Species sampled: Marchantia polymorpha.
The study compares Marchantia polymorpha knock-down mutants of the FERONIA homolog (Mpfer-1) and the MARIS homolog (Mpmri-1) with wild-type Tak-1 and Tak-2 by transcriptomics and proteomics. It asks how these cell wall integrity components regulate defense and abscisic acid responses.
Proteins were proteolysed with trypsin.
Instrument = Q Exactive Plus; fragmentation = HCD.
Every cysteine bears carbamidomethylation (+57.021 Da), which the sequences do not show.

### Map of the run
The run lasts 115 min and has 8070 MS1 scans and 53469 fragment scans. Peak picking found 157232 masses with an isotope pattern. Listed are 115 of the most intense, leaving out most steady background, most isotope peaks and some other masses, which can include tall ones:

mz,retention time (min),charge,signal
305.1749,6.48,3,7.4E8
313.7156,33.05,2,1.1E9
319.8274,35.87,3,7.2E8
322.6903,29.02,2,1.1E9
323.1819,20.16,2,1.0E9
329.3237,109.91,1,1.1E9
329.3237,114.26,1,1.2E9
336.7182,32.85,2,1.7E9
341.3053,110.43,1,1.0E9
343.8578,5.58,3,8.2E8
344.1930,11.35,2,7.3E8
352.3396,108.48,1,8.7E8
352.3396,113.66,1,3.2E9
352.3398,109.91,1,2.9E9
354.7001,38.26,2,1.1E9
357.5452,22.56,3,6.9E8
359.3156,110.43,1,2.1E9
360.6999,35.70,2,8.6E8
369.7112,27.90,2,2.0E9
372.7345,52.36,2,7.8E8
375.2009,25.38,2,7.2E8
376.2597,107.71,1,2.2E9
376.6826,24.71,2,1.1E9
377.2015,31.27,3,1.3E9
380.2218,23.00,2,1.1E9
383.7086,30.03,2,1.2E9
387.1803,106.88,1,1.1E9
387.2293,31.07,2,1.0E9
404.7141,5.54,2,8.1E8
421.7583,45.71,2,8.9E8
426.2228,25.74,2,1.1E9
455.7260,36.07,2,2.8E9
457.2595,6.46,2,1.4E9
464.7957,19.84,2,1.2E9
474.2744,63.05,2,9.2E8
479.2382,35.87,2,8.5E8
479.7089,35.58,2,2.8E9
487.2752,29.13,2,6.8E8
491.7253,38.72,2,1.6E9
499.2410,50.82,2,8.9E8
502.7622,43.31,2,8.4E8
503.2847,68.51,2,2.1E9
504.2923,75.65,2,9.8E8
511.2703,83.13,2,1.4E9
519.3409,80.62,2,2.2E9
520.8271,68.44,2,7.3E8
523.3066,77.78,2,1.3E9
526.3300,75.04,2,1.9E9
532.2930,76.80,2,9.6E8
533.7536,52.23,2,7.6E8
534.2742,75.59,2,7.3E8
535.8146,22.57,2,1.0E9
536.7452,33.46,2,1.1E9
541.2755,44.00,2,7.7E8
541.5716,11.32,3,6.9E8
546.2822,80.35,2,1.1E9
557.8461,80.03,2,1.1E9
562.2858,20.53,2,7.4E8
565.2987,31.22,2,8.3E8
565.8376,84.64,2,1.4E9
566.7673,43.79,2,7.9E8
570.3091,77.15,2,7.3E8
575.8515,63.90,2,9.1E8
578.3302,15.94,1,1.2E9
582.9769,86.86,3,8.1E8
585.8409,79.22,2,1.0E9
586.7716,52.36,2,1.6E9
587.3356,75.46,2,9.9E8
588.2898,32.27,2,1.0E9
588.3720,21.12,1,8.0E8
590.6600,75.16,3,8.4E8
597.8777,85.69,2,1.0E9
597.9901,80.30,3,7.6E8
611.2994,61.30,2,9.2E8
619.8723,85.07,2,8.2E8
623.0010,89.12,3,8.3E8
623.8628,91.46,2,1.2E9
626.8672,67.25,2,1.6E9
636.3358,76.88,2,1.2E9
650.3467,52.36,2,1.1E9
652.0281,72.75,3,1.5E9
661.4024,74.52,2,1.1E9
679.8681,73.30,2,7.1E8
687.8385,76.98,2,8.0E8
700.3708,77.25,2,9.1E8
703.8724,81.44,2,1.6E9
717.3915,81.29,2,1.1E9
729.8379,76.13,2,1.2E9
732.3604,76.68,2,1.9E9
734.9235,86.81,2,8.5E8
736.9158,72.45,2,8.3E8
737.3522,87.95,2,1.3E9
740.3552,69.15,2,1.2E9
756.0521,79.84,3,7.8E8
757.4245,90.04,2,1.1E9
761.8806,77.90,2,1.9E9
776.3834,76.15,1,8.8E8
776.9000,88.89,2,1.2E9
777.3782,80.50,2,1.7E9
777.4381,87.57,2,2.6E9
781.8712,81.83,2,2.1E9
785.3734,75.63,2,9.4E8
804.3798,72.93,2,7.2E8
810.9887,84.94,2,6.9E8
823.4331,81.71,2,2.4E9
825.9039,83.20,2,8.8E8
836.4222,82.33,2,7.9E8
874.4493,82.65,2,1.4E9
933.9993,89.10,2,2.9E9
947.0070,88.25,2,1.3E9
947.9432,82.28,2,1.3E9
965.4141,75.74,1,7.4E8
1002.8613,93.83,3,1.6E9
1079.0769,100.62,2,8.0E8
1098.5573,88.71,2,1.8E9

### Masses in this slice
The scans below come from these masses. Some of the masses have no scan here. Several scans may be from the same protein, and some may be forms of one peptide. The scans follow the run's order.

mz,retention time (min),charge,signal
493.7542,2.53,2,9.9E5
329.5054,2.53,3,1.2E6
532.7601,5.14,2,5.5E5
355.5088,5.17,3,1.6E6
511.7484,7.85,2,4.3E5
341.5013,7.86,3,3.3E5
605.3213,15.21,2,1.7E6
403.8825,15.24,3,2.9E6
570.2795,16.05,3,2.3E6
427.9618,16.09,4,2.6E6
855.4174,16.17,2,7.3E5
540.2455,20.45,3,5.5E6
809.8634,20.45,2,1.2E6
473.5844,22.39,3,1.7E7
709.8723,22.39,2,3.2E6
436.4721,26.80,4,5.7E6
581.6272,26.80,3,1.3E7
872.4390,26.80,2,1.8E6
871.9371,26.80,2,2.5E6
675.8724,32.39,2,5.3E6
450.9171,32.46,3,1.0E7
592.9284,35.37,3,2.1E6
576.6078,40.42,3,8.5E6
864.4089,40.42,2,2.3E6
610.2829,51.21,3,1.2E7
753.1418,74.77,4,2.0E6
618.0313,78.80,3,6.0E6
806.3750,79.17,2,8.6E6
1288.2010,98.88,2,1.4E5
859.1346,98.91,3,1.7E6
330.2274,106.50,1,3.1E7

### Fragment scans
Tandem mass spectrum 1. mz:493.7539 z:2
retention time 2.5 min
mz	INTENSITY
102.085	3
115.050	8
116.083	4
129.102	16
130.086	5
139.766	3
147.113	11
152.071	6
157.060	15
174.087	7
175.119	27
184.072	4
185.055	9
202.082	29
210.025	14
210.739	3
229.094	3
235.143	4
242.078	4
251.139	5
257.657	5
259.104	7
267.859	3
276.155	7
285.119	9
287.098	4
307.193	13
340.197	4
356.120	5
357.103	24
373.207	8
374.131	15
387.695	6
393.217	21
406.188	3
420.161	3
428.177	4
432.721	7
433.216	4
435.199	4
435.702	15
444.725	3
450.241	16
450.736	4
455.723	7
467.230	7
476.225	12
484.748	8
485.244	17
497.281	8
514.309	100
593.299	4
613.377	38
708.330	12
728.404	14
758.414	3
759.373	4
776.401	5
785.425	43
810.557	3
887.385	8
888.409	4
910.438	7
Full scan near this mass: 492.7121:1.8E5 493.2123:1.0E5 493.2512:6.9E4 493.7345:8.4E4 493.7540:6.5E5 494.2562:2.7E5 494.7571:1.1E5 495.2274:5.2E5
Call: SNGDVPNKR, confident, 99%
From: BAT2 N-terminal domain-containing protein (AXG93_1487s1160, A0A176WN51)
Matched peaks:
y1: 175.119
y4: 514.309
y4 2+: 257.657
y5: 613.377
y5 2+: 307.193
y6: 728.404
y7: 785.425
y7 2+: 393.217
y8 2+: 450.241
b2: 202.082
b3: 259.104
b4: 374.131
y4-NH3: 497.281
b2-H2O: 184.072
b2-NH3: 185.055
b3-NH3: 242.078
b4-H2O: 356.120
b4-NH3: 357.103
a2: 174.087
prec-H2O 2+: 484.748
prec-NH3 2+: 485.244
internal NGD: 287.098
internal PNK: 340.197

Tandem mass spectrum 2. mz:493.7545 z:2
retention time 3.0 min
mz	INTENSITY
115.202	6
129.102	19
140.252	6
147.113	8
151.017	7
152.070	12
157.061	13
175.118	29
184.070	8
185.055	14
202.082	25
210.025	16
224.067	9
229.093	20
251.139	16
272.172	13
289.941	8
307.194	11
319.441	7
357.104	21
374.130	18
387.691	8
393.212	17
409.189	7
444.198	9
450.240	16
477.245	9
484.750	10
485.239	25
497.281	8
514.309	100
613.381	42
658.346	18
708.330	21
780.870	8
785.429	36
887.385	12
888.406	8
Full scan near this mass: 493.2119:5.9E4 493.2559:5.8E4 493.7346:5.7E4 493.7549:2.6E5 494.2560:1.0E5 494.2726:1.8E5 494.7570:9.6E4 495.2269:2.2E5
The same precursor as scan 1. The peaks in common include scan 1's b4, y1, y4, y5, y5 2+, y7, y7 2+ and y8 2+.
Call: SNGDVPNKR, confident, 99%
From: BAT2 N-terminal domain-containing protein (AXG93_1487s1160, A0A176WN51)
Matched peaks:
y1: 175.118
y4: 514.309
y5: 613.381
y5 2+: 307.194
y7: 785.429
y7 2+: 393.212
y8 2+: 450.240
b2: 202.082
b4: 374.130
y4-NH3: 497.281
b2-H2O: 184.070
b2-NH3: 185.055
b4-NH3: 357.104
prec-H2O 2+: 484.750
prec-NH3 2+: 485.239

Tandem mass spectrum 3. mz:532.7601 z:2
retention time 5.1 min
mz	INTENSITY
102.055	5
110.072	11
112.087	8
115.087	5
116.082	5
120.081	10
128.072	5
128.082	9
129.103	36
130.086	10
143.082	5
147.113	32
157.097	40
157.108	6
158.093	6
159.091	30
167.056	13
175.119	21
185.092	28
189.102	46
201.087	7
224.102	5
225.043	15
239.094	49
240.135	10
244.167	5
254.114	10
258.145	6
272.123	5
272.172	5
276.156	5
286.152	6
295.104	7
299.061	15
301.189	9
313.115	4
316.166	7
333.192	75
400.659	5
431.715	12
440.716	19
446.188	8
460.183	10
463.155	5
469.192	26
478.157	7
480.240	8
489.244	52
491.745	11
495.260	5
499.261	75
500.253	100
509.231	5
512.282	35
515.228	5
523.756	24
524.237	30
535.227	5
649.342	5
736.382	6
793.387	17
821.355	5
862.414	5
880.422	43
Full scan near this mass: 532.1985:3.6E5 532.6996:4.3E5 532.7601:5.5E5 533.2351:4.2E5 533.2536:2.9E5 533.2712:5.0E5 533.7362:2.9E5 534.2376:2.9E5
Call: SPSGSHPNGPK, confident, 99%
From: BAT2 N-terminal domain-containing protein (AXG93_1487s1160, A0A176WN51)
Matched peaks:
y1: 147.113
y2: 244.167
y3: 301.189
y5: 512.282
y6: 649.342
y7: 736.382
y8: 793.387
y9: 880.422
y9 2+: 440.716
y10 2+: 489.244
b2: 185.092
b3: 272.123
b9: 821.355
y1-H2O: 129.103
y1-NH3: 130.086
y5-NH3: 495.260
y9-H2O: 862.414
y9-H2O 2+: 431.715
y10-H2O 2+: 480.240
b3-H2O: 254.114
b6-H2O: 535.227
a2: 157.097
prec-H2O 2+: 523.756
imm. H: 110.072

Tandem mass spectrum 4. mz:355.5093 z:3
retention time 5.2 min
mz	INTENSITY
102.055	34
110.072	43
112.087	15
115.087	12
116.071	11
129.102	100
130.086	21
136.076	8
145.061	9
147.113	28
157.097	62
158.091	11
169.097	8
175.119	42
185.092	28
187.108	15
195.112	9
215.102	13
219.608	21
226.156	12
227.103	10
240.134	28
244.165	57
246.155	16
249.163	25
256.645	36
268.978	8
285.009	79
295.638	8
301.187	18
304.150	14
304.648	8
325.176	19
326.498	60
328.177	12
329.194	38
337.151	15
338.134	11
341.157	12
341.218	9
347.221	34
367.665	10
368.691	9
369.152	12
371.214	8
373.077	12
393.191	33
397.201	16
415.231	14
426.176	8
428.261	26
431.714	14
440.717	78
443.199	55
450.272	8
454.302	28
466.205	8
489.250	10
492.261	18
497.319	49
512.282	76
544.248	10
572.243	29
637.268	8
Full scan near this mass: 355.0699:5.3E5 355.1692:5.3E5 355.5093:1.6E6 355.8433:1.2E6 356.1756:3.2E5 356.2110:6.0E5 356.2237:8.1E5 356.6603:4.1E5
The same neutral mass as scan 3, at another charge and at about the same time. The peaks in common include that scan's b2, y1, y2, y3, y5 and y9 2+.
Call: SPSGSHPNGPK, confident, 99%
From: BAT2 N-terminal domain-containing protein (AXG93_1487s1160, A0A176WN51)
Matched peaks:
y1: 147.113
y2: 244.165
y3: 301.187
y4: 415.231
y5: 512.282
y5 2+: 256.645
y6 2+: 325.176
y7 2+: 368.691
y8 2+: 397.201
y9 2+: 440.717
y10 3+: 326.498
b2: 185.092
y1-H2O: 129.102
y1-NH3: 130.086
y2-H2O: 226.156
y9-H2O 2+: 431.714
a2: 157.097
internal SGSH: 369.152
internal PSGSH: 466.205
imm. H: 110.072

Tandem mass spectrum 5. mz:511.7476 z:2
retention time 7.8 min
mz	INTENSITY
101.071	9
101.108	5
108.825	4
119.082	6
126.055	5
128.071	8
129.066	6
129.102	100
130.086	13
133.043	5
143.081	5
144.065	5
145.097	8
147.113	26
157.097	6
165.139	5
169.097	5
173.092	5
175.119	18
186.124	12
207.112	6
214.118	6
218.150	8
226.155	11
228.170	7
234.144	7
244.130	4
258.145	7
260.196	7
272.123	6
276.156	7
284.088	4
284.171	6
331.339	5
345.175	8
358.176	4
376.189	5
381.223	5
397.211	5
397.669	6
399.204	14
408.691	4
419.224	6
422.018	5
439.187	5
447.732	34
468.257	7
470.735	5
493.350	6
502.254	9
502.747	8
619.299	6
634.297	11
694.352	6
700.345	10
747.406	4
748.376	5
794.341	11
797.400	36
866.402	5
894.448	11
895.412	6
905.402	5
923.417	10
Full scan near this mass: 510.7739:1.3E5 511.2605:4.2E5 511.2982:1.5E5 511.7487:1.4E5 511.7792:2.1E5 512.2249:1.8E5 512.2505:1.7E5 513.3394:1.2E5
Call: VGDGPESPHK, confident, 99%
From: BAT2 N-terminal domain-containing protein (AXG93_1487s1160, A0A176WN51)
Matched peaks:
y1: 147.113
y2: 284.171
y3: 381.223
y4: 468.257
y6: 694.352
y7 2+: 376.189
y8: 866.402
y9: 923.417
b2: 157.097
b3: 272.123
y1-NH3: 130.086
y9-H2O: 905.402
a2: 129.102
a3: 244.130
imm. K: 101.108
Apparently also in the isolation window: KPPPTPEEK [z=2] - b2 226.155, y2 276.156, y6 700.345, b7 747.406, y7 797.400, y8 894.448

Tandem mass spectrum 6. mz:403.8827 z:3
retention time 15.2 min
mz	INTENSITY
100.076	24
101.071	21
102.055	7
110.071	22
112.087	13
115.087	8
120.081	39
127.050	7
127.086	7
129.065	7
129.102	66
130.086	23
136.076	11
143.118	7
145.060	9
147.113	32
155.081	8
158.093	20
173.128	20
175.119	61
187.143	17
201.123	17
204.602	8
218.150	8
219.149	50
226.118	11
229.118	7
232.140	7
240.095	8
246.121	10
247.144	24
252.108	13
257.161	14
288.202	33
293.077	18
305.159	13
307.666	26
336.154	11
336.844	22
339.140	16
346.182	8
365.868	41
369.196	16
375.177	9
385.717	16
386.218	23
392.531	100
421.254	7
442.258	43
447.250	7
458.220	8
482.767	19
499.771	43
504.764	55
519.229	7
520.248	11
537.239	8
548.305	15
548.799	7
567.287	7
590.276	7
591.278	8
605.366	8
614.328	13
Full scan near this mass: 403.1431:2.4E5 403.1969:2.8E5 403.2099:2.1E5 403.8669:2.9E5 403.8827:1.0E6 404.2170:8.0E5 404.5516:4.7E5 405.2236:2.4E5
Call: NPDLRPQQNK, confident, 99%
From: BAT2 N-terminal domain-containing protein (AXG93_1487s1160, A0A176WN51)
Matched peaks:
y1: 147.113
y5: 614.328
y5 2+: 307.666
y6 2+: 385.717
y7 2+: 442.258
y8 2+: 499.771
y9 3+: 365.868
y1-H2O: 129.102
y1-NH3: 130.086
imm. Q: 101.071
imm. R-NH3: 112.087

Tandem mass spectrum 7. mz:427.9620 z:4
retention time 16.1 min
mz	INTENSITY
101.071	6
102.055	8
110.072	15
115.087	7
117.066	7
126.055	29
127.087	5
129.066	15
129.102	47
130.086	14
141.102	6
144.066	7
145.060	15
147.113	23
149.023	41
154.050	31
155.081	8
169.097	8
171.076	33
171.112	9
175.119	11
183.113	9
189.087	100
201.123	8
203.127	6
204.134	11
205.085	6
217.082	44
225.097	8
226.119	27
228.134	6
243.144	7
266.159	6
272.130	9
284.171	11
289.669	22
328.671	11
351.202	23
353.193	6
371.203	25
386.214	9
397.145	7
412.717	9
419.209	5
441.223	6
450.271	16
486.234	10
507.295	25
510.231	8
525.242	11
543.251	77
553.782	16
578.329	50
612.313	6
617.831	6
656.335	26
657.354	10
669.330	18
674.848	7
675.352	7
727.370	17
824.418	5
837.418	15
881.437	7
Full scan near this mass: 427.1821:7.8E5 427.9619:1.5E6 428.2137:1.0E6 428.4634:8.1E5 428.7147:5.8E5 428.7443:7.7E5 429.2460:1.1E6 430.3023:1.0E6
Call: SEGSNKPQGPALGDSHK, confident, 99%
From: BAT2 N-terminal domain-containing protein (AXG93_1487s1160, A0A176WN51)
Matched peaks:
y1: 147.113
y2: 284.171
y3: 371.203
y4: 486.234
y5: 543.251
y5 2+: 272.130
y6: 656.335
y6 2+: 328.671
y7: 727.370
y8: 824.418
y8 2+: 412.717
y9: 881.437
y9 2+: 441.223
y11 2+: 553.782
y12 2+: 617.831
y13 2+: 674.848
b2: 217.082
b13 2+: 612.313
y1-H2O: 129.102
y1-NH3: 130.086
y2-H2O: 266.159
y3-H2O: 353.193
y5-H2O: 525.242
a2: 189.087
internal GS-CO: 117.066
internal GP-CO: 127.087
internal PA-CO: 141.102
internal GS: 145.060
internal GP: 155.081
internal PA: 169.097
internal LG: 171.112
internal SH: 225.097
internal PQ: 226.119
internal NK: 243.144
internal GDSH: 397.145
imm. Q: 101.071
imm. E: 102.055
imm. H: 110.072
y13 2+ iso1: 675.352

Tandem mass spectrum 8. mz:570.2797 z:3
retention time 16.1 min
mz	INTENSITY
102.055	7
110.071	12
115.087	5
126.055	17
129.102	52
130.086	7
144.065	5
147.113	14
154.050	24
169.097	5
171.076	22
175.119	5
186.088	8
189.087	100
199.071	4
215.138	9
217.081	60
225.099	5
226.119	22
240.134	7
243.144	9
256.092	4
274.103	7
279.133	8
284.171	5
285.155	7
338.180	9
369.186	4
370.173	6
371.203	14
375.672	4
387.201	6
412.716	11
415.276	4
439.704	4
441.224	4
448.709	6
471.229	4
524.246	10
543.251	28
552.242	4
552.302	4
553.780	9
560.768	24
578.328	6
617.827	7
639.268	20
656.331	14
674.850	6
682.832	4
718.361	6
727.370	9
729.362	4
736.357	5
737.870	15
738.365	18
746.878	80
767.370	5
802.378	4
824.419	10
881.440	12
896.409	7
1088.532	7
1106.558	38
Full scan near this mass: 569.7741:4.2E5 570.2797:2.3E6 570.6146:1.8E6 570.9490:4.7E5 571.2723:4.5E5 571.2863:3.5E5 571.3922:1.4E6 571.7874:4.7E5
The same neutral mass as scan 7, in a different charge state and at about the same time. Shared peaks include that scan's y7, y8, y8 2+, y9, y9 2+, y11 2+, y12 2+ and y13 2+.
Call: SEGSNKPQGPALGDSHK, confident, 99%
From: BAT2 N-terminal domain-containing protein (AXG93_1487s1160, A0A176WN51)
Matched peaks:
y1: 147.113
y2: 284.171
y3: 371.203
y5: 543.251
y6: 656.331
y7: 727.370
y8: 824.419
y8 2+: 412.716
y9: 881.440
y9 2+: 441.224
y11: 1106.558
y11 2+: 553.780
y12 2+: 617.827
y13 2+: 674.850
y14 2+: 718.361
y15 2+: 746.878
b2: 217.081
b3: 274.103
y1-H2O: 129.102
y1-NH3: 130.086
y11-H2O: 1088.532
y15-H2O 2+: 737.870
y15-NH3 2+: 738.365
b2-H2O: 199.071
b3-H2O: 256.092
a2: 189.087
internal PA: 169.097
internal QG: 186.088
internal SH: 225.099
internal PQ: 226.119
internal NK: 243.144
internal GSNK: 387.201
imm. E: 102.055
imm. H: 110.071

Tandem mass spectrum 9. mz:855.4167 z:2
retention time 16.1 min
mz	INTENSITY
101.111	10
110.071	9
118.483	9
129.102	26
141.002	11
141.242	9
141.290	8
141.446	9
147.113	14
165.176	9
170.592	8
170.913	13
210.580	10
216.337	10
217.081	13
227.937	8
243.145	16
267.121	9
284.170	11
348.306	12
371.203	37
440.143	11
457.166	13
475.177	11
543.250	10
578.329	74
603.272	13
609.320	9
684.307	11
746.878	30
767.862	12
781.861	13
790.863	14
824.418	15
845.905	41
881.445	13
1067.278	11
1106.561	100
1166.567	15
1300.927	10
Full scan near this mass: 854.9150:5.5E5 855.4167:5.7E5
Call: SEGSNKPQGPALGDSHK as its M+1 isotope, confident, 99%
From: BAT2 N-terminal domain-containing protein (AXG93_1487s1160, A0A176WN51)
Matched peaks:
y1: 147.113
y2: 284.170
y3: 371.203
y5: 543.250
y8: 824.418
y9: 881.445
y11: 1106.561
y15 2+: 746.878
b2: 217.081
b5: 475.177
b6: 603.272
b12: 1166.567
b16 2+: 781.861
y1-H2O: 129.102
y12-NH3 2+: 609.320
b5-H2O: 457.166
prec-H2O 2+: 845.905
internal NK: 243.145
imm. H: 110.071

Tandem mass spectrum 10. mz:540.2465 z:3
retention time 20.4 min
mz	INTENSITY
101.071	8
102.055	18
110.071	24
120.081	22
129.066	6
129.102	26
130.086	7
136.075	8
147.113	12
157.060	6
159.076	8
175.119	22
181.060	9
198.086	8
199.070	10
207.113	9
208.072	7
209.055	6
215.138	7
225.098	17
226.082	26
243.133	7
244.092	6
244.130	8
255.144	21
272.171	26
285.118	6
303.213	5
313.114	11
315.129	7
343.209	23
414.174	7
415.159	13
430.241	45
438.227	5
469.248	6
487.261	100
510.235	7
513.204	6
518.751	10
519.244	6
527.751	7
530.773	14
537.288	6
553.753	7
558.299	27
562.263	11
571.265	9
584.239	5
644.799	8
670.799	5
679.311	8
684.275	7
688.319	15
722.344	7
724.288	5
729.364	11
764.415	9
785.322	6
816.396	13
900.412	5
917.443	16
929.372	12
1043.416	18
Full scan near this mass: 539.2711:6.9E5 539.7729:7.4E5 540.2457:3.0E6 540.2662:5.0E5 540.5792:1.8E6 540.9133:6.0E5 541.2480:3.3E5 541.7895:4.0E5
Call: ENSFSHTSGNAGSAPR, confident, 99%
From: BAT2 N-terminal domain-containing protein (AXG93_1487s1160, A0A176WN51)
Matched peaks:
y1: 175.119
y2: 272.171
y3: 343.209
y4: 430.241
y5: 487.261
y6: 558.299
y8: 729.364
y9: 816.396
y10: 917.443
y11 2+: 527.751
y12 2+: 571.265
y13 2+: 644.799
y14 2+: 688.319
b2: 244.092
y2-NH3: 255.144
y4-NH3 2+: 207.113
y5-H2O: 469.248
y10-NH3: 900.412
y11-H2O 2+: 518.751
y11-NH3 2+: 519.244
y12-H2O 2+: 562.263
y14-H2O 2+: 679.311
b2-H2O: 226.082
b3-H2O: 313.114
b6-H2O: 684.275
b7-H2O: 785.322
b9-H2O: 929.372
b10-H2O: 1043.416
a1: 102.055
internal AG-CO: 101.071
internal AG: 129.066
internal SA: 159.076
internal SH: 225.098
imm. H: 110.071
imm. F: 120.081

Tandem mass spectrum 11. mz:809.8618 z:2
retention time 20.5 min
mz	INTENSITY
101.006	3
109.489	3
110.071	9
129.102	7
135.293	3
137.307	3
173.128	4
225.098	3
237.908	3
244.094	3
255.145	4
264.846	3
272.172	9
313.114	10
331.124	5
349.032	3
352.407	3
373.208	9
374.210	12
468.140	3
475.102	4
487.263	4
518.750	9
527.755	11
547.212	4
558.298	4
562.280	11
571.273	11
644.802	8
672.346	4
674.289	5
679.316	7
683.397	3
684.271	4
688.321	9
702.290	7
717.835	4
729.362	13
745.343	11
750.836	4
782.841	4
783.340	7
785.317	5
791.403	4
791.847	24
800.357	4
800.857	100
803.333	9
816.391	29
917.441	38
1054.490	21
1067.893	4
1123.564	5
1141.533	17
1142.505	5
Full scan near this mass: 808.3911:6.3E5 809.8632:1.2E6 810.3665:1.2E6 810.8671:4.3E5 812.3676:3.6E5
Same neutral mass as scan 10, at another charge and at about the same time. Shared peaks include scan 10's y6, y8, y9, y10, y11 2+, y12 2+, y13 2+ and y14 2+.
Call: ENSFSHTSGNAGSAPR, confident, 99%
From: BAT2 N-terminal domain-containing protein (AXG93_1487s1160, A0A176WN51)
Matched peaks:
y2: 272.172
y5: 487.263
y6: 558.298
y7: 672.346
y8: 729.362
y9: 816.391
y10: 917.441
y11: 1054.490
y11 2+: 527.755
y12: 1141.533
y12 2+: 571.273
y13 2+: 644.802
y14 2+: 688.321
y15 2+: 745.343
b2: 244.094
b3: 331.124
b6: 702.290
b7: 803.333
b14 2+: 674.289
y2-NH3: 255.145
y11-H2O 2+: 518.750
y14-H2O 2+: 679.316
b3-H2O: 313.114
b5-H2O: 547.212
b6-H2O: 684.271
b7-H2O: 785.317
prec-H2O 2+: 800.857
internal SH: 225.098
imm. H: 110.071

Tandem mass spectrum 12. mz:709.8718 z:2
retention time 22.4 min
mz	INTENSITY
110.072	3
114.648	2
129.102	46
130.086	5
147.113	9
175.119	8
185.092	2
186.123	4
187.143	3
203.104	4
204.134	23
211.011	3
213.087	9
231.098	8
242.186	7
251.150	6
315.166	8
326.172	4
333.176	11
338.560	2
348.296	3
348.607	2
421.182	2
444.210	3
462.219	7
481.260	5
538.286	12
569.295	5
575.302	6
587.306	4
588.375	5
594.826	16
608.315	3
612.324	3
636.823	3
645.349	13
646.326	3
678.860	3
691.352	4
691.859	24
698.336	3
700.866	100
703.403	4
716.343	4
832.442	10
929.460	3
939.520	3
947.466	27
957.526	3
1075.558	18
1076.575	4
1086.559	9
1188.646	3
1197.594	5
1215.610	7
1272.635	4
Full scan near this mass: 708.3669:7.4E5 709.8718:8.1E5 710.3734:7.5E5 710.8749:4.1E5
Call: ETLKDEKLEEGK, confident, 99%
From: Bet v I/Major latex protein domain-containing protein (Mp_1g02120, A0AAF6AKM0)
Matched peaks:
y1: 147.113
y2: 204.134
y3: 333.176
y4: 462.219
y5: 575.302
y6: 703.403
y7: 832.442
y8: 947.466
y9: 1075.558
y9 2+: 538.286
y10: 1188.646
y10 2+: 594.826
y11 2+: 645.349
b2: 231.098
b5: 587.306
b6: 716.343
b8: 957.526
b9: 1086.559
b10: 1215.610
b10 2+: 608.315
b11: 1272.635
b11 2+: 636.823
y1-H2O: 129.102
y1-NH3: 130.086
y2-H2O: 186.123
y3-H2O: 315.166
y4-H2O: 444.210
y8-H2O: 929.460
b2-H2O: 213.087
b3-H2O: 326.172
b5-H2O: 569.295
b6-H2O: 698.336
b8-H2O: 939.520
b10-H2O: 1197.594
a2: 203.104
prec-H2O 2+: 700.866
internal LK: 242.186

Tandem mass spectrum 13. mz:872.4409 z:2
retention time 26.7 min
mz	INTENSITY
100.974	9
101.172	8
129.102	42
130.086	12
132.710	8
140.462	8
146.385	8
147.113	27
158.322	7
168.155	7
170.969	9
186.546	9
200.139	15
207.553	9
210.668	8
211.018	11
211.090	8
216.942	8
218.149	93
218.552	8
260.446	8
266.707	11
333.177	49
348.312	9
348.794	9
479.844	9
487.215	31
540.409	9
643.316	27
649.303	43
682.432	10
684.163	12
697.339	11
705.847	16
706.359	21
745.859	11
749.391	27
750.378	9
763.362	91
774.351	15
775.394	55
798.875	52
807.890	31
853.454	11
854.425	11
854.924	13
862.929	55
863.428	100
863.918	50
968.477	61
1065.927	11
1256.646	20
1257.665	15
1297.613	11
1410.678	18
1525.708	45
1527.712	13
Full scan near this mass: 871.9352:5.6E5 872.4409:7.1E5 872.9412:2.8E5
Call: KNEDRPIDSGANIDAK as its M+1 isotope, confident, 99%
From: EF-hand domain-containing protein (Mp_1g13910, A0AAF6APW6)
Matched peaks:
y1: 147.113
y2: 218.149
y3: 333.177
y8: 775.394
y12: 1256.646
y15 2+: 807.890
b4: 487.215
b5: 643.316
b7: 853.454
b8: 968.477
b12: 1297.613
b12 2+: 649.303
b13: 1410.678
b13 2+: 705.847
b14: 1525.708
b14 2+: 763.362
b15 2+: 798.875
y1-H2O: 129.102
y1-NH3: 130.086
y2-H2O: 200.139
b13-NH3 2+: 697.339
prec-H2O 2+: 862.929
prec-NH3 2+: 863.428

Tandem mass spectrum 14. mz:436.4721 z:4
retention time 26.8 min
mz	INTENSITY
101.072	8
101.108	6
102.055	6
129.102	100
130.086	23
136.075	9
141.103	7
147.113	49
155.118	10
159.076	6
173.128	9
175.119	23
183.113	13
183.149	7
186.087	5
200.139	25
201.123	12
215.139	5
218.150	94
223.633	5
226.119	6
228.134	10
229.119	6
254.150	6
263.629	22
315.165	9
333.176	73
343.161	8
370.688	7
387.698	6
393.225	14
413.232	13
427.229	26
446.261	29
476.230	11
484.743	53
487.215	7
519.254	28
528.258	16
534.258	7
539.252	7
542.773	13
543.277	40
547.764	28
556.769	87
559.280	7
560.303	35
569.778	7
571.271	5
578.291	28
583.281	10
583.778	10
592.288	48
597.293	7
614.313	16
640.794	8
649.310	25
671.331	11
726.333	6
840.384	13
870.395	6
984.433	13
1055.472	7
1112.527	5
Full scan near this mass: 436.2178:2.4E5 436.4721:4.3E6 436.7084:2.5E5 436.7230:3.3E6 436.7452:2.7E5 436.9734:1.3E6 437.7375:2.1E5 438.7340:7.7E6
Call: KNEDRPIDSGANIDAK, confident, 99%
From: EF-hand domain-containing protein (Mp_1g13910, A0AAF6APW6)
Matched peaks:
y1: 147.113
y2: 218.150
y3: 333.176
y4: 446.261
y4 2+: 223.633
y5: 560.303
b4: 487.215
b6 2+: 370.688
b7 2+: 427.229
b8 2+: 484.743
b9 2+: 528.258
b10: 1112.527
b10 2+: 556.769
b11 2+: 592.288
b12 2+: 649.310
y1-H2O: 129.102
y1-NH3: 130.086
y2-H2O: 200.139
y2-NH3: 201.123
y3-H2O: 315.165
y5-NH3: 543.277
y6-NH3: 614.313
y7-NH3: 671.331
b2-NH3: 226.119
b8-NH3 2+: 476.230
b9-H2O 2+: 519.254
b10-H2O 2+: 547.764
b11-H2O 2+: 583.281
b11-NH3 2+: 583.778
b12-NH3 2+: 640.794
a1: 101.108
internal AN: 186.087
internal NI: 228.134
internal ID: 229.119
internal NID: 343.161
imm. E: 102.055

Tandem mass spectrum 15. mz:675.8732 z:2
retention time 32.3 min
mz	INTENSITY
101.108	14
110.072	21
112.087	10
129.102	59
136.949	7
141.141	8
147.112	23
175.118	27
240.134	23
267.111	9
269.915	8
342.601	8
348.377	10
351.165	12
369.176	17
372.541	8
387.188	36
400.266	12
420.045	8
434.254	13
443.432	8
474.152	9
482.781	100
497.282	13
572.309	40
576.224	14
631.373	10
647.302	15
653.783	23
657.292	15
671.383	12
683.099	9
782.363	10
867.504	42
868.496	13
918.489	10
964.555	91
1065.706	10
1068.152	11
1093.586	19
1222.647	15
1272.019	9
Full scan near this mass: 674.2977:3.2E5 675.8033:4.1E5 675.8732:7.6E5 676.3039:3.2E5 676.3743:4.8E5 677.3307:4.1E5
Call: KEEPPVVPQTAR, confident, 99%
From: BAT2 N-terminal domain-containing protein (AXG93_1487s1160, A0A176WN51)
Matched peaks:
y1: 175.118
y5: 572.309
y6: 671.383
y8: 867.504
y8 2+: 434.254
y9: 964.555
y9 2+: 482.781
y10: 1093.586
y11: 1222.647
b3: 387.188
b2-H2O: 240.134
b3-H2O: 369.176
a1: 101.108
imm. R-NH3: 112.087

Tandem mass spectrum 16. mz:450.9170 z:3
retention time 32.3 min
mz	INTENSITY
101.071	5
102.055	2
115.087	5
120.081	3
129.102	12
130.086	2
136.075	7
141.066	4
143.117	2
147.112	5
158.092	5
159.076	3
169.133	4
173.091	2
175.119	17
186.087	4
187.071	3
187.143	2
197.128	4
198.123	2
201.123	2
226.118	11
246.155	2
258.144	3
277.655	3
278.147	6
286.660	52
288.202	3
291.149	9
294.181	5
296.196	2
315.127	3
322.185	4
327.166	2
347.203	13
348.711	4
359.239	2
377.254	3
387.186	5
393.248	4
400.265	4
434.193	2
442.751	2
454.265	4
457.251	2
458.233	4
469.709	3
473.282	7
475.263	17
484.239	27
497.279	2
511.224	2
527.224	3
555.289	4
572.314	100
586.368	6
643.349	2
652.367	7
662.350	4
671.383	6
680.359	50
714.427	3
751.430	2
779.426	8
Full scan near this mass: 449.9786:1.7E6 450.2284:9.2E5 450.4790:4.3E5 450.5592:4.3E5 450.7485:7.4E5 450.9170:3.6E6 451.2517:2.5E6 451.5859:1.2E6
The same neutral mass as scan 15, at another charge and at about the same time. The peaks in common include scan 15's b3, y1, y5 and y6.
Call: KEEPPVVPQTAR, confident, 99%
From: BAT2 N-terminal domain-containing protein (AXG93_1487s1160, A0A176WN51)
Matched peaks:
y1: 175.119
y2: 246.155
y3: 347.203
y4: 475.263
y5: 572.314
y5 2+: 286.660
y6: 671.383
b2: 258.144
b3: 387.186
b4: 484.239
b5 2+: 291.149
b6: 680.359
b7: 779.426
y1-NH3: 158.092
y4-H2O: 457.251
y4-NH3: 458.233
y5-NH3: 555.289
y5-H2O 2+: 277.655
y5-NH3 2+: 278.147
b6-H2O: 662.350
a6: 652.367
a7: 751.430
internal PV-CO: 169.133
internal TA: 173.091
internal PV: 197.128
internal PQ-CO: 198.123
internal PQ: 226.118
internal PPV: 294.181
internal PVV: 296.196
internal PQT: 327.166
internal PPVV: 393.248
imm. Q: 101.071
imm. E: 102.055
Apparently also in the isolation window: ADQINALR [z=2] - b2 187.071, y2 288.202, b3 315.127, y3 359.239, y4 473.282, y5 586.368, y6 714.427

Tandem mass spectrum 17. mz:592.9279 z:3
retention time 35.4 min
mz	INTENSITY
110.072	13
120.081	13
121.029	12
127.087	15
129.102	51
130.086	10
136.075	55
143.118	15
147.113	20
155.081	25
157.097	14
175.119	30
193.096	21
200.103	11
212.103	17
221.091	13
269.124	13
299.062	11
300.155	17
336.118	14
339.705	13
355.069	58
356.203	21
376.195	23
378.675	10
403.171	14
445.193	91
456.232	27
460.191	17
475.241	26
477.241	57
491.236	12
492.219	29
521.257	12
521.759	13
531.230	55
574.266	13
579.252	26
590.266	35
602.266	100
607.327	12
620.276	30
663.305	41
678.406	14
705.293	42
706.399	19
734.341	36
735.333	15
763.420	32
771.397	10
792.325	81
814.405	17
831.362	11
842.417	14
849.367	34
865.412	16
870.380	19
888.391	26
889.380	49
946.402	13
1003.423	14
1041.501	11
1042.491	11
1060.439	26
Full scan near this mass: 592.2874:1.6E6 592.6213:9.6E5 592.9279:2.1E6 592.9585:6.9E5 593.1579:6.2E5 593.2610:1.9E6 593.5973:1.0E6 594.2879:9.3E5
Call: EPGHGAAPGGGPSDDNWR, confident, 99%
From: BAT2 N-terminal domain-containing protein (AXG93_1487s1160, A0A176WN51)
Matched peaks:
y1: 175.119
y3: 475.241
y4: 590.266
y5: 705.293
y6: 792.325
y7: 889.380
y7 2+: 445.193
y8: 946.402
y9: 1003.423
y10: 1060.439
y11 2+: 579.252
b7: 620.276
b10: 831.362
b11: 888.391
b4-H2O: 403.171
b5-H2O: 460.191
b6-H2O: 531.230
b7-H2O: 602.266
b9-H2O 2+: 378.675
b11-H2O: 870.380
internal PG-CO: 127.087
internal PG: 155.081
internal PGG: 212.103
internal PGGG: 269.124
internal PGHGAA: 491.236
imm. H: 110.072
Apparently also in the isolation window: AQRPPGVGYDAADTGSGR [z=3] - b2 200.103, b3 356.203, y4 376.195, y5 477.241, b6 607.327, y7 663.305, b7 706.399, y8 734.341, b8 763.420, y9 849.367

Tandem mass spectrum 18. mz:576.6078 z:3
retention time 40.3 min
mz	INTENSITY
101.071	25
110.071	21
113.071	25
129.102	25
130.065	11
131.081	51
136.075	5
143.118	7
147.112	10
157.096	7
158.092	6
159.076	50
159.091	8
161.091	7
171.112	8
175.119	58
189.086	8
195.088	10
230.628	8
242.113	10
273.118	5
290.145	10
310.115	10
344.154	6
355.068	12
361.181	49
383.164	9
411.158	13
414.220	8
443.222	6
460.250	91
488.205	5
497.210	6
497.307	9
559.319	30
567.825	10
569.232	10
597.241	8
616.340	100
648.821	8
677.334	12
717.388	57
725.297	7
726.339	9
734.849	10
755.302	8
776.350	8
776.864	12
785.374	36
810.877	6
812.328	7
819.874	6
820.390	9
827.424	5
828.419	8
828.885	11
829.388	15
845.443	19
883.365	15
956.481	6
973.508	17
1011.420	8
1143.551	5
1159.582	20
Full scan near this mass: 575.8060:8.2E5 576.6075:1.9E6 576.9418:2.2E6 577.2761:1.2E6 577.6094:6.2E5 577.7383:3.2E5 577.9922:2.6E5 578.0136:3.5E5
Call: ASTDGHWQQTGVVADR, confident, 99%
From: BAT2 N-terminal domain-containing protein (AXG93_1487s1160, A0A176WN51)
Matched peaks:
y1: 175.119
y2: 290.145
y3: 361.181
y4: 460.250
y4 2+: 230.628
y5: 559.319
y6: 616.340
y7: 717.388
y8: 845.443
y9: 973.508
y10: 1159.582
y11 2+: 648.821
y12 2+: 677.334
y13 2+: 734.849
y14 2+: 785.374
y15 2+: 828.885
b2: 159.076
b6: 569.232
b7: 755.302
b8: 883.365
b9: 1011.420
y1-NH3: 158.092
y2-NH3: 273.118
y3-NH3: 344.154
y4-NH3: 443.222
y8-H2O: 827.424
y8-NH3: 828.419
y8-H2O 2+: 414.220
y9-NH3: 956.481
y13-NH3 2+: 726.339
y14-NH3 2+: 776.864
y15-H2O 2+: 819.874
b3-H2O: 242.113
b9-H2O 2+: 497.210
a2: 131.081
internal GV-CO: 129.102
internal VA-CO: 143.118
internal GV: 157.096
internal ST-CO: 161.091
internal VA: 171.112
internal ST: 189.086
internal GH: 195.088
internal DGH: 310.115
internal TDGH: 411.158
imm. Q: 101.071
imm. H: 110.071
imm. W: 159.091
y15 2+ iso1: 829.388

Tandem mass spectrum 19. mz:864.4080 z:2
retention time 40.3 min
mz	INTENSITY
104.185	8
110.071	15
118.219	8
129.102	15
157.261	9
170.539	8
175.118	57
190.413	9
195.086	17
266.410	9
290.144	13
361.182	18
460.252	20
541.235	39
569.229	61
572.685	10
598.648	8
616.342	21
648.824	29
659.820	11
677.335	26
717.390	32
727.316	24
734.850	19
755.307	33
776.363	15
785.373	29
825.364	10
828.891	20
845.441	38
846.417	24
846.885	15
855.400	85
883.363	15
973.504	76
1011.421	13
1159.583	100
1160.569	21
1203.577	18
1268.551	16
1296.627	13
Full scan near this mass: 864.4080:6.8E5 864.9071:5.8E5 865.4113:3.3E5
Same neutral mass as scan 18, at another charge and at about the same time. Shared peaks include that scan's y8, y9, y10, y11 2+, y12 2+, y13 2+, y14 2+ and y15 2+.
Call: ASTDGHWQQTGVVADR, confident, 99%
From: BAT2 N-terminal domain-containing protein (AXG93_1487s1160, A0A176WN51)
Matched peaks:
y1: 175.118
y2: 290.144
y3: 361.182
y4: 460.252
y6: 616.342
y7: 717.390
y8: 845.441
y9: 973.504
y10: 1159.583
y11: 1296.627
y11 2+: 648.824
y12 2+: 677.335
y13 2+: 734.850
y14 2+: 785.373
y15 2+: 828.891
b6: 569.229
b7: 755.307
b8: 883.363
b9: 1011.421
b12: 1268.551
y14-H2O 2+: 776.363
a6: 541.235
a7: 727.316
prec-H2O 2+: 855.400
internal GH: 195.086
imm. H: 110.071

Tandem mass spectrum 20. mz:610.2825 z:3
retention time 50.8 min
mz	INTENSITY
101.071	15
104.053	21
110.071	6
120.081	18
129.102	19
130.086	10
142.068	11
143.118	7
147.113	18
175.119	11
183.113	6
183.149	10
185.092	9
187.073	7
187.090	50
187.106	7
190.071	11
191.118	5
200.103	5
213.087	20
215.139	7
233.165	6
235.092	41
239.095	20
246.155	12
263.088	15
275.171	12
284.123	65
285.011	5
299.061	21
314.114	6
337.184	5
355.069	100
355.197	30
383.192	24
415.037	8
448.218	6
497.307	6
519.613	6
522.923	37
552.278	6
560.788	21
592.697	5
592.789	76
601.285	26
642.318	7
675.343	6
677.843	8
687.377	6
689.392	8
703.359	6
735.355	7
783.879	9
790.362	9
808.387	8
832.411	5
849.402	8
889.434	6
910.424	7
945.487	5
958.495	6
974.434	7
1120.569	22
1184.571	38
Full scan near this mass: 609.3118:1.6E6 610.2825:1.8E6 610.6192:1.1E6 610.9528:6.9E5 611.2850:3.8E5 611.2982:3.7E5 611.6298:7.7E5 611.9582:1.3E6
Call: MMPDAVPISAHQM[Oxidation]EQK, confident, 99%
From: EF-hand domain-containing protein (Mp_1g13910, A0AAF6APW6)
Matched peaks:
y1: 147.113
y2: 275.171
y8: 974.434
y10: 1184.571
y10 2+: 592.789
y11 2+: 642.318
y12 2+: 677.843
y13 2+: 735.355
y14 2+: 783.879
y14 3+: 522.923
y15 2+: 849.402
b2: 263.088
y1-H2O: 129.102
y1-NH3: 130.086
y10-CH4SO: 1120.569
y10-CH4SO 2+: 560.788
y13-CH4SO 2+: 703.359
a2: 235.092
internal PDA: 284.123
internal PDAV: 383.192
imm. Q: 101.071
imm. M: 104.053
imm. H: 110.071

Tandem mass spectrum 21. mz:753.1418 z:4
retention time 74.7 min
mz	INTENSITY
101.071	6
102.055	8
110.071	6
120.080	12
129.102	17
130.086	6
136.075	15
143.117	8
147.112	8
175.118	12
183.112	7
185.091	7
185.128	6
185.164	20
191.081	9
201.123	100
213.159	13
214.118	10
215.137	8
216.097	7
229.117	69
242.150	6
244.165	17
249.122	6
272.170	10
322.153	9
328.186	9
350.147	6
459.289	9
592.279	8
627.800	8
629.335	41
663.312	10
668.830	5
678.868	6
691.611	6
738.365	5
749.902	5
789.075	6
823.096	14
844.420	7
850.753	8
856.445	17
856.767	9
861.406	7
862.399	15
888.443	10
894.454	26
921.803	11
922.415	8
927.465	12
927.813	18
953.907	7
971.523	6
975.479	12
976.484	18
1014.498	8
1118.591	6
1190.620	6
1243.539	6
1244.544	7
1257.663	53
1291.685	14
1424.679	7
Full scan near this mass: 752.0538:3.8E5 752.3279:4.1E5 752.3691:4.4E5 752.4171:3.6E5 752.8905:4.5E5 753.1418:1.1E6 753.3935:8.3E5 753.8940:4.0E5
Call: DIVNTTETGHTEVLAAVPSELKEDSKPK as its M+1 isotope, fairly confident, 90%
From: BAT2 N-terminal domain-containing protein (AXG93_1487s1160, A0A176WN51)
Matched peaks:
y1: 147.112
y2: 244.165
y4: 459.289
y11: 1257.663
y11 2+: 629.335
y12 2+: 678.868
y14 2+: 749.902
y21 2+: 1118.591
y22 3+: 789.075
y24 3+: 856.445
y25 3+: 894.454
b2: 229.117
b3: 328.186
b24 3+: 850.753
y1-H2O: 129.102
y1-NH3: 130.086
a2: 201.123
internal PS: 185.091
internal LA: 185.128
internal IV-CO: 185.164
internal IV: 213.159
internal VN: 214.118
internal NT: 216.097
internal AAV: 242.150
imm. E: 102.055
imm. H: 110.071

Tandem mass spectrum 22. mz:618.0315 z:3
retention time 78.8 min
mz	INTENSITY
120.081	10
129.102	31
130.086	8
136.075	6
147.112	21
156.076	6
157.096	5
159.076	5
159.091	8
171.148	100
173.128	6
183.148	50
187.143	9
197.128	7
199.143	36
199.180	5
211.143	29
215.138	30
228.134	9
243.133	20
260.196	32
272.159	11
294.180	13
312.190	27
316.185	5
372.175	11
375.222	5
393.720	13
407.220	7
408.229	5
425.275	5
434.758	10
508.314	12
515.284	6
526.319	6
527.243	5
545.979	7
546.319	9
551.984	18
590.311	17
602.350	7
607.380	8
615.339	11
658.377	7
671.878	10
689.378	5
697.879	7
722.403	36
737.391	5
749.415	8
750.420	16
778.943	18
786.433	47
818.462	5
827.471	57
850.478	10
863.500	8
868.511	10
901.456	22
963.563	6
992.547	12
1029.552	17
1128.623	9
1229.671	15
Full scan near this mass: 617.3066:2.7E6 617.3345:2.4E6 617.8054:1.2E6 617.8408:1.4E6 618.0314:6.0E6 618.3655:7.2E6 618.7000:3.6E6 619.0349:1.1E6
Call: VVPLTITVKDPVSQDLK, confident, 99%
From: BAT2 N-terminal domain-containing protein (AXG93_1487s1160, A0A176WN51)
Matched peaks:
y1: 147.112
y2: 260.196
y3: 375.222
y5: 590.311
y6: 689.378
y7: 786.433
y7 2+: 393.720
y8: 901.456
y9: 1029.552
y9 2+: 515.284
y10: 1128.623
y11: 1229.671
y11 2+: 615.339
y12 2+: 671.878
y13 2+: 722.403
y14 2+: 778.943
y15 2+: 827.471
y15 3+: 551.984
b2: 199.143
y1-H2O: 129.102
y1-NH3: 130.086
y15-H2O 2+: 818.462
a2: 171.148
internal PL-CO: 183.148
internal LT-CO: 187.143
internal VP: 197.128
internal PL: 211.143
internal LT: 215.138
internal PLT-H2O: 294.180
internal PLT: 312.190
internal TIT: 316.185
internal PLTI: 425.275
internal PLTIT: 526.319
internal PVSQD: 527.243

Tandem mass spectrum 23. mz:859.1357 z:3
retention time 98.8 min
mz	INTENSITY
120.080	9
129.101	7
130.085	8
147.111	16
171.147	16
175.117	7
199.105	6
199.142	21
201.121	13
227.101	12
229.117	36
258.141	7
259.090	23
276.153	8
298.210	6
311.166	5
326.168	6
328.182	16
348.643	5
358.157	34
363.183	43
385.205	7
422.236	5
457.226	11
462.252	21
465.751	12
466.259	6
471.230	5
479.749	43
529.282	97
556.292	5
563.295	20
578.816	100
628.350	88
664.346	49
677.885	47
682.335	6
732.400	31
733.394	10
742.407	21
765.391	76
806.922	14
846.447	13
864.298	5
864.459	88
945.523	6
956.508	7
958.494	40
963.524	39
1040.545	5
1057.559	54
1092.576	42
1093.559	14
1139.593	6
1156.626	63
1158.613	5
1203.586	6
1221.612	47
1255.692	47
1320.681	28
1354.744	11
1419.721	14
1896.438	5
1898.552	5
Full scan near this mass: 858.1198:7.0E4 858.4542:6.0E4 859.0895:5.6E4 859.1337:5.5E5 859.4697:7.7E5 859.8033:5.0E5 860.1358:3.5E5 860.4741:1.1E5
Call: VPNPPLNPEVVVVEEVVTTTVSEK, fairly confident, 90%; alternatively PVNPPLNPEVVVVEEVVTTTVSEK, doubtful, 5%
From: BAT2 N-terminal domain-containing protein (AXG93_1487s1160, A0A176WN51)
Matched peaks (top candidate):
y1: 147.111
y2: 276.153
y3: 363.183
y4: 462.252
y5: 563.295
y6: 664.346
y7: 765.391
y8: 864.459
y9: 963.524
y10: 1092.576
y11: 1221.612
y12: 1320.681
b3: 311.166
b7: 732.400
b9: 958.494
b10: 1057.559
b11: 1156.626
b12: 1255.692
y1-H2O: 129.101
y1-NH3: 130.085
y2-H2O: 258.141
y8-H2O: 846.447
y9-H2O: 945.523
b11-NH3: 1139.593
internal VV-CO: 171.147
internal PE-CO: 199.105
internal VV: 199.142
internal VT: 201.121
internal PE: 227.101
internal EV: 229.117
internal EE: 259.090
internal VVV: 298.210
internal PEV: 326.168
internal EVV: 328.182
internal VEE: 358.157
internal NPPL: 422.236
internal VVEE: 457.226

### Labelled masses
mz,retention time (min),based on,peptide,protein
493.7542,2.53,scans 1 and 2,SNGDVPNKR,BAT2 N-terminal domain-containing protein (A0A176WN51)
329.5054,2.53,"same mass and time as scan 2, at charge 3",SNGDVPNKR,BAT2 N-terminal domain-containing protein (A0A176WN51)
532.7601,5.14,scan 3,SPSGSHPNGPK,BAT2 N-terminal domain-containing protein (A0A176WN51)
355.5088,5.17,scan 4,SPSGSHPNGPK,BAT2 N-terminal domain-containing protein (A0A176WN51)
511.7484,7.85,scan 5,VGDGPESPHK,BAT2 N-terminal domain-containing protein (A0A176WN51)
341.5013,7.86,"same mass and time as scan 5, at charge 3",VGDGPESPHK,BAT2 N-terminal domain-containing protein (A0A176WN51)
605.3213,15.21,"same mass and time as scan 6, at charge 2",NPDLRPQQNK,BAT2 N-terminal domain-containing protein (A0A176WN51)
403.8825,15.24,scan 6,NPDLRPQQNK,BAT2 N-terminal domain-containing protein (A0A176WN51)
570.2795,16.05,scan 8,SEGSNKPQGPALGDSHK,BAT2 N-terminal domain-containing protein (A0A176WN51)
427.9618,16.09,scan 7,SEGSNKPQGPALGDSHK,BAT2 N-terminal domain-containing protein (A0A176WN51)
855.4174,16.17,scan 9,SEGSNKPQGPALGDSHK as its M+1 isotope,BAT2 N-terminal domain-containing protein (A0A176WN51)
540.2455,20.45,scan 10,ENSFSHTSGNAGSAPR,BAT2 N-terminal domain-containing protein (A0A176WN51)
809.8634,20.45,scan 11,ENSFSHTSGNAGSAPR,BAT2 N-terminal domain-containing protein (A0A176WN51)
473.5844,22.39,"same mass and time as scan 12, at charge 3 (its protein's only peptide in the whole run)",ETLKDEKLEEGK,Bet v I/Major latex protein domain-containing protein (A0AAF6AKM0) (rests on one peptide)
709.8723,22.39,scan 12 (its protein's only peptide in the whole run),ETLKDEKLEEGK,Bet v I/Major latex protein domain-containing protein (A0AAF6AKM0) (rests on one peptide)
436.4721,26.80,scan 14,KNEDRPIDSGANIDAK,EF-hand domain-containing protein (A0AAF6APW6)
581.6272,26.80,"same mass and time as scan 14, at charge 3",KNEDRPIDSGANIDAK,EF-hand domain-containing protein (A0AAF6APW6)
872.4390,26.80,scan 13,KNEDRPIDSGANIDAK as its M+1 isotope,EF-hand domain-containing protein (A0AAF6APW6)
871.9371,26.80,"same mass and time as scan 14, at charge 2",KNEDRPIDSGANIDAK,EF-hand domain-containing protein (A0AAF6APW6)
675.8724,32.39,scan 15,KEEPPVVPQTAR,BAT2 N-terminal domain-containing protein (A0A176WN51)
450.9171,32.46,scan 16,KEEPPVVPQTAR,BAT2 N-terminal domain-containing protein (A0A176WN51)
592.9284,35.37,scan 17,EPGHGAAPGGGPSDDNWR,BAT2 N-terminal domain-containing protein (A0A176WN51)
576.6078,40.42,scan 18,ASTDGHWQQTGVVADR,BAT2 N-terminal domain-containing protein (A0A176WN51)
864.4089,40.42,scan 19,ASTDGHWQQTGVVADR,BAT2 N-terminal domain-containing protein (A0A176WN51)
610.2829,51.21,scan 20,MMPDAVPISAHQM[Oxidation]EQK,EF-hand domain-containing protein (A0AAF6APW6)
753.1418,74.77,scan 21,DIVNTTETGHTEVLAAVPSELKEDSKPK as its M+1 isotope,BAT2 N-terminal domain-containing protein (A0A176WN51)
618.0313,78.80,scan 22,VVPLTITVKDPVSQDLK,BAT2 N-terminal domain-containing protein (A0A176WN51)
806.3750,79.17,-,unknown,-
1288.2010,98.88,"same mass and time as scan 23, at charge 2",VPNPPLNPEVVVVEEVVTTTVSEK,BAT2 N-terminal domain-containing protein (A0A176WN51)
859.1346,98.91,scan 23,VPNPPLNPEVVVVEEVVTTTVSEK,BAT2 N-terminal domain-containing protein (A0A176WN51)
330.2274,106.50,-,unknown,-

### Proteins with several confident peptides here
- Scans 1, 2, 3, 4, 5, 6, 7, 8, 9, 10, 11, 15, 16, 17, 18, 19, 21, 22 and 23: 12 peptides of BAT2 N-terminal domain-containing protein (AXG93_1487s1160, A0A176WN51). These scans cover residues 232-241, 335-352, 786-801, 824-847, 873-910, 1342-1358, 1384-1392, 1432-1442, 1458-1469, 1875-1890 and 1935-1951 of its 2053 residues.
- Scans 13, 14 and 20: 2 peptides of EF-hand domain-containing protein (Mp_1g13910, A0AAF6APW6). These scans cover residues 260-275 and 311-326 of its 412 residues.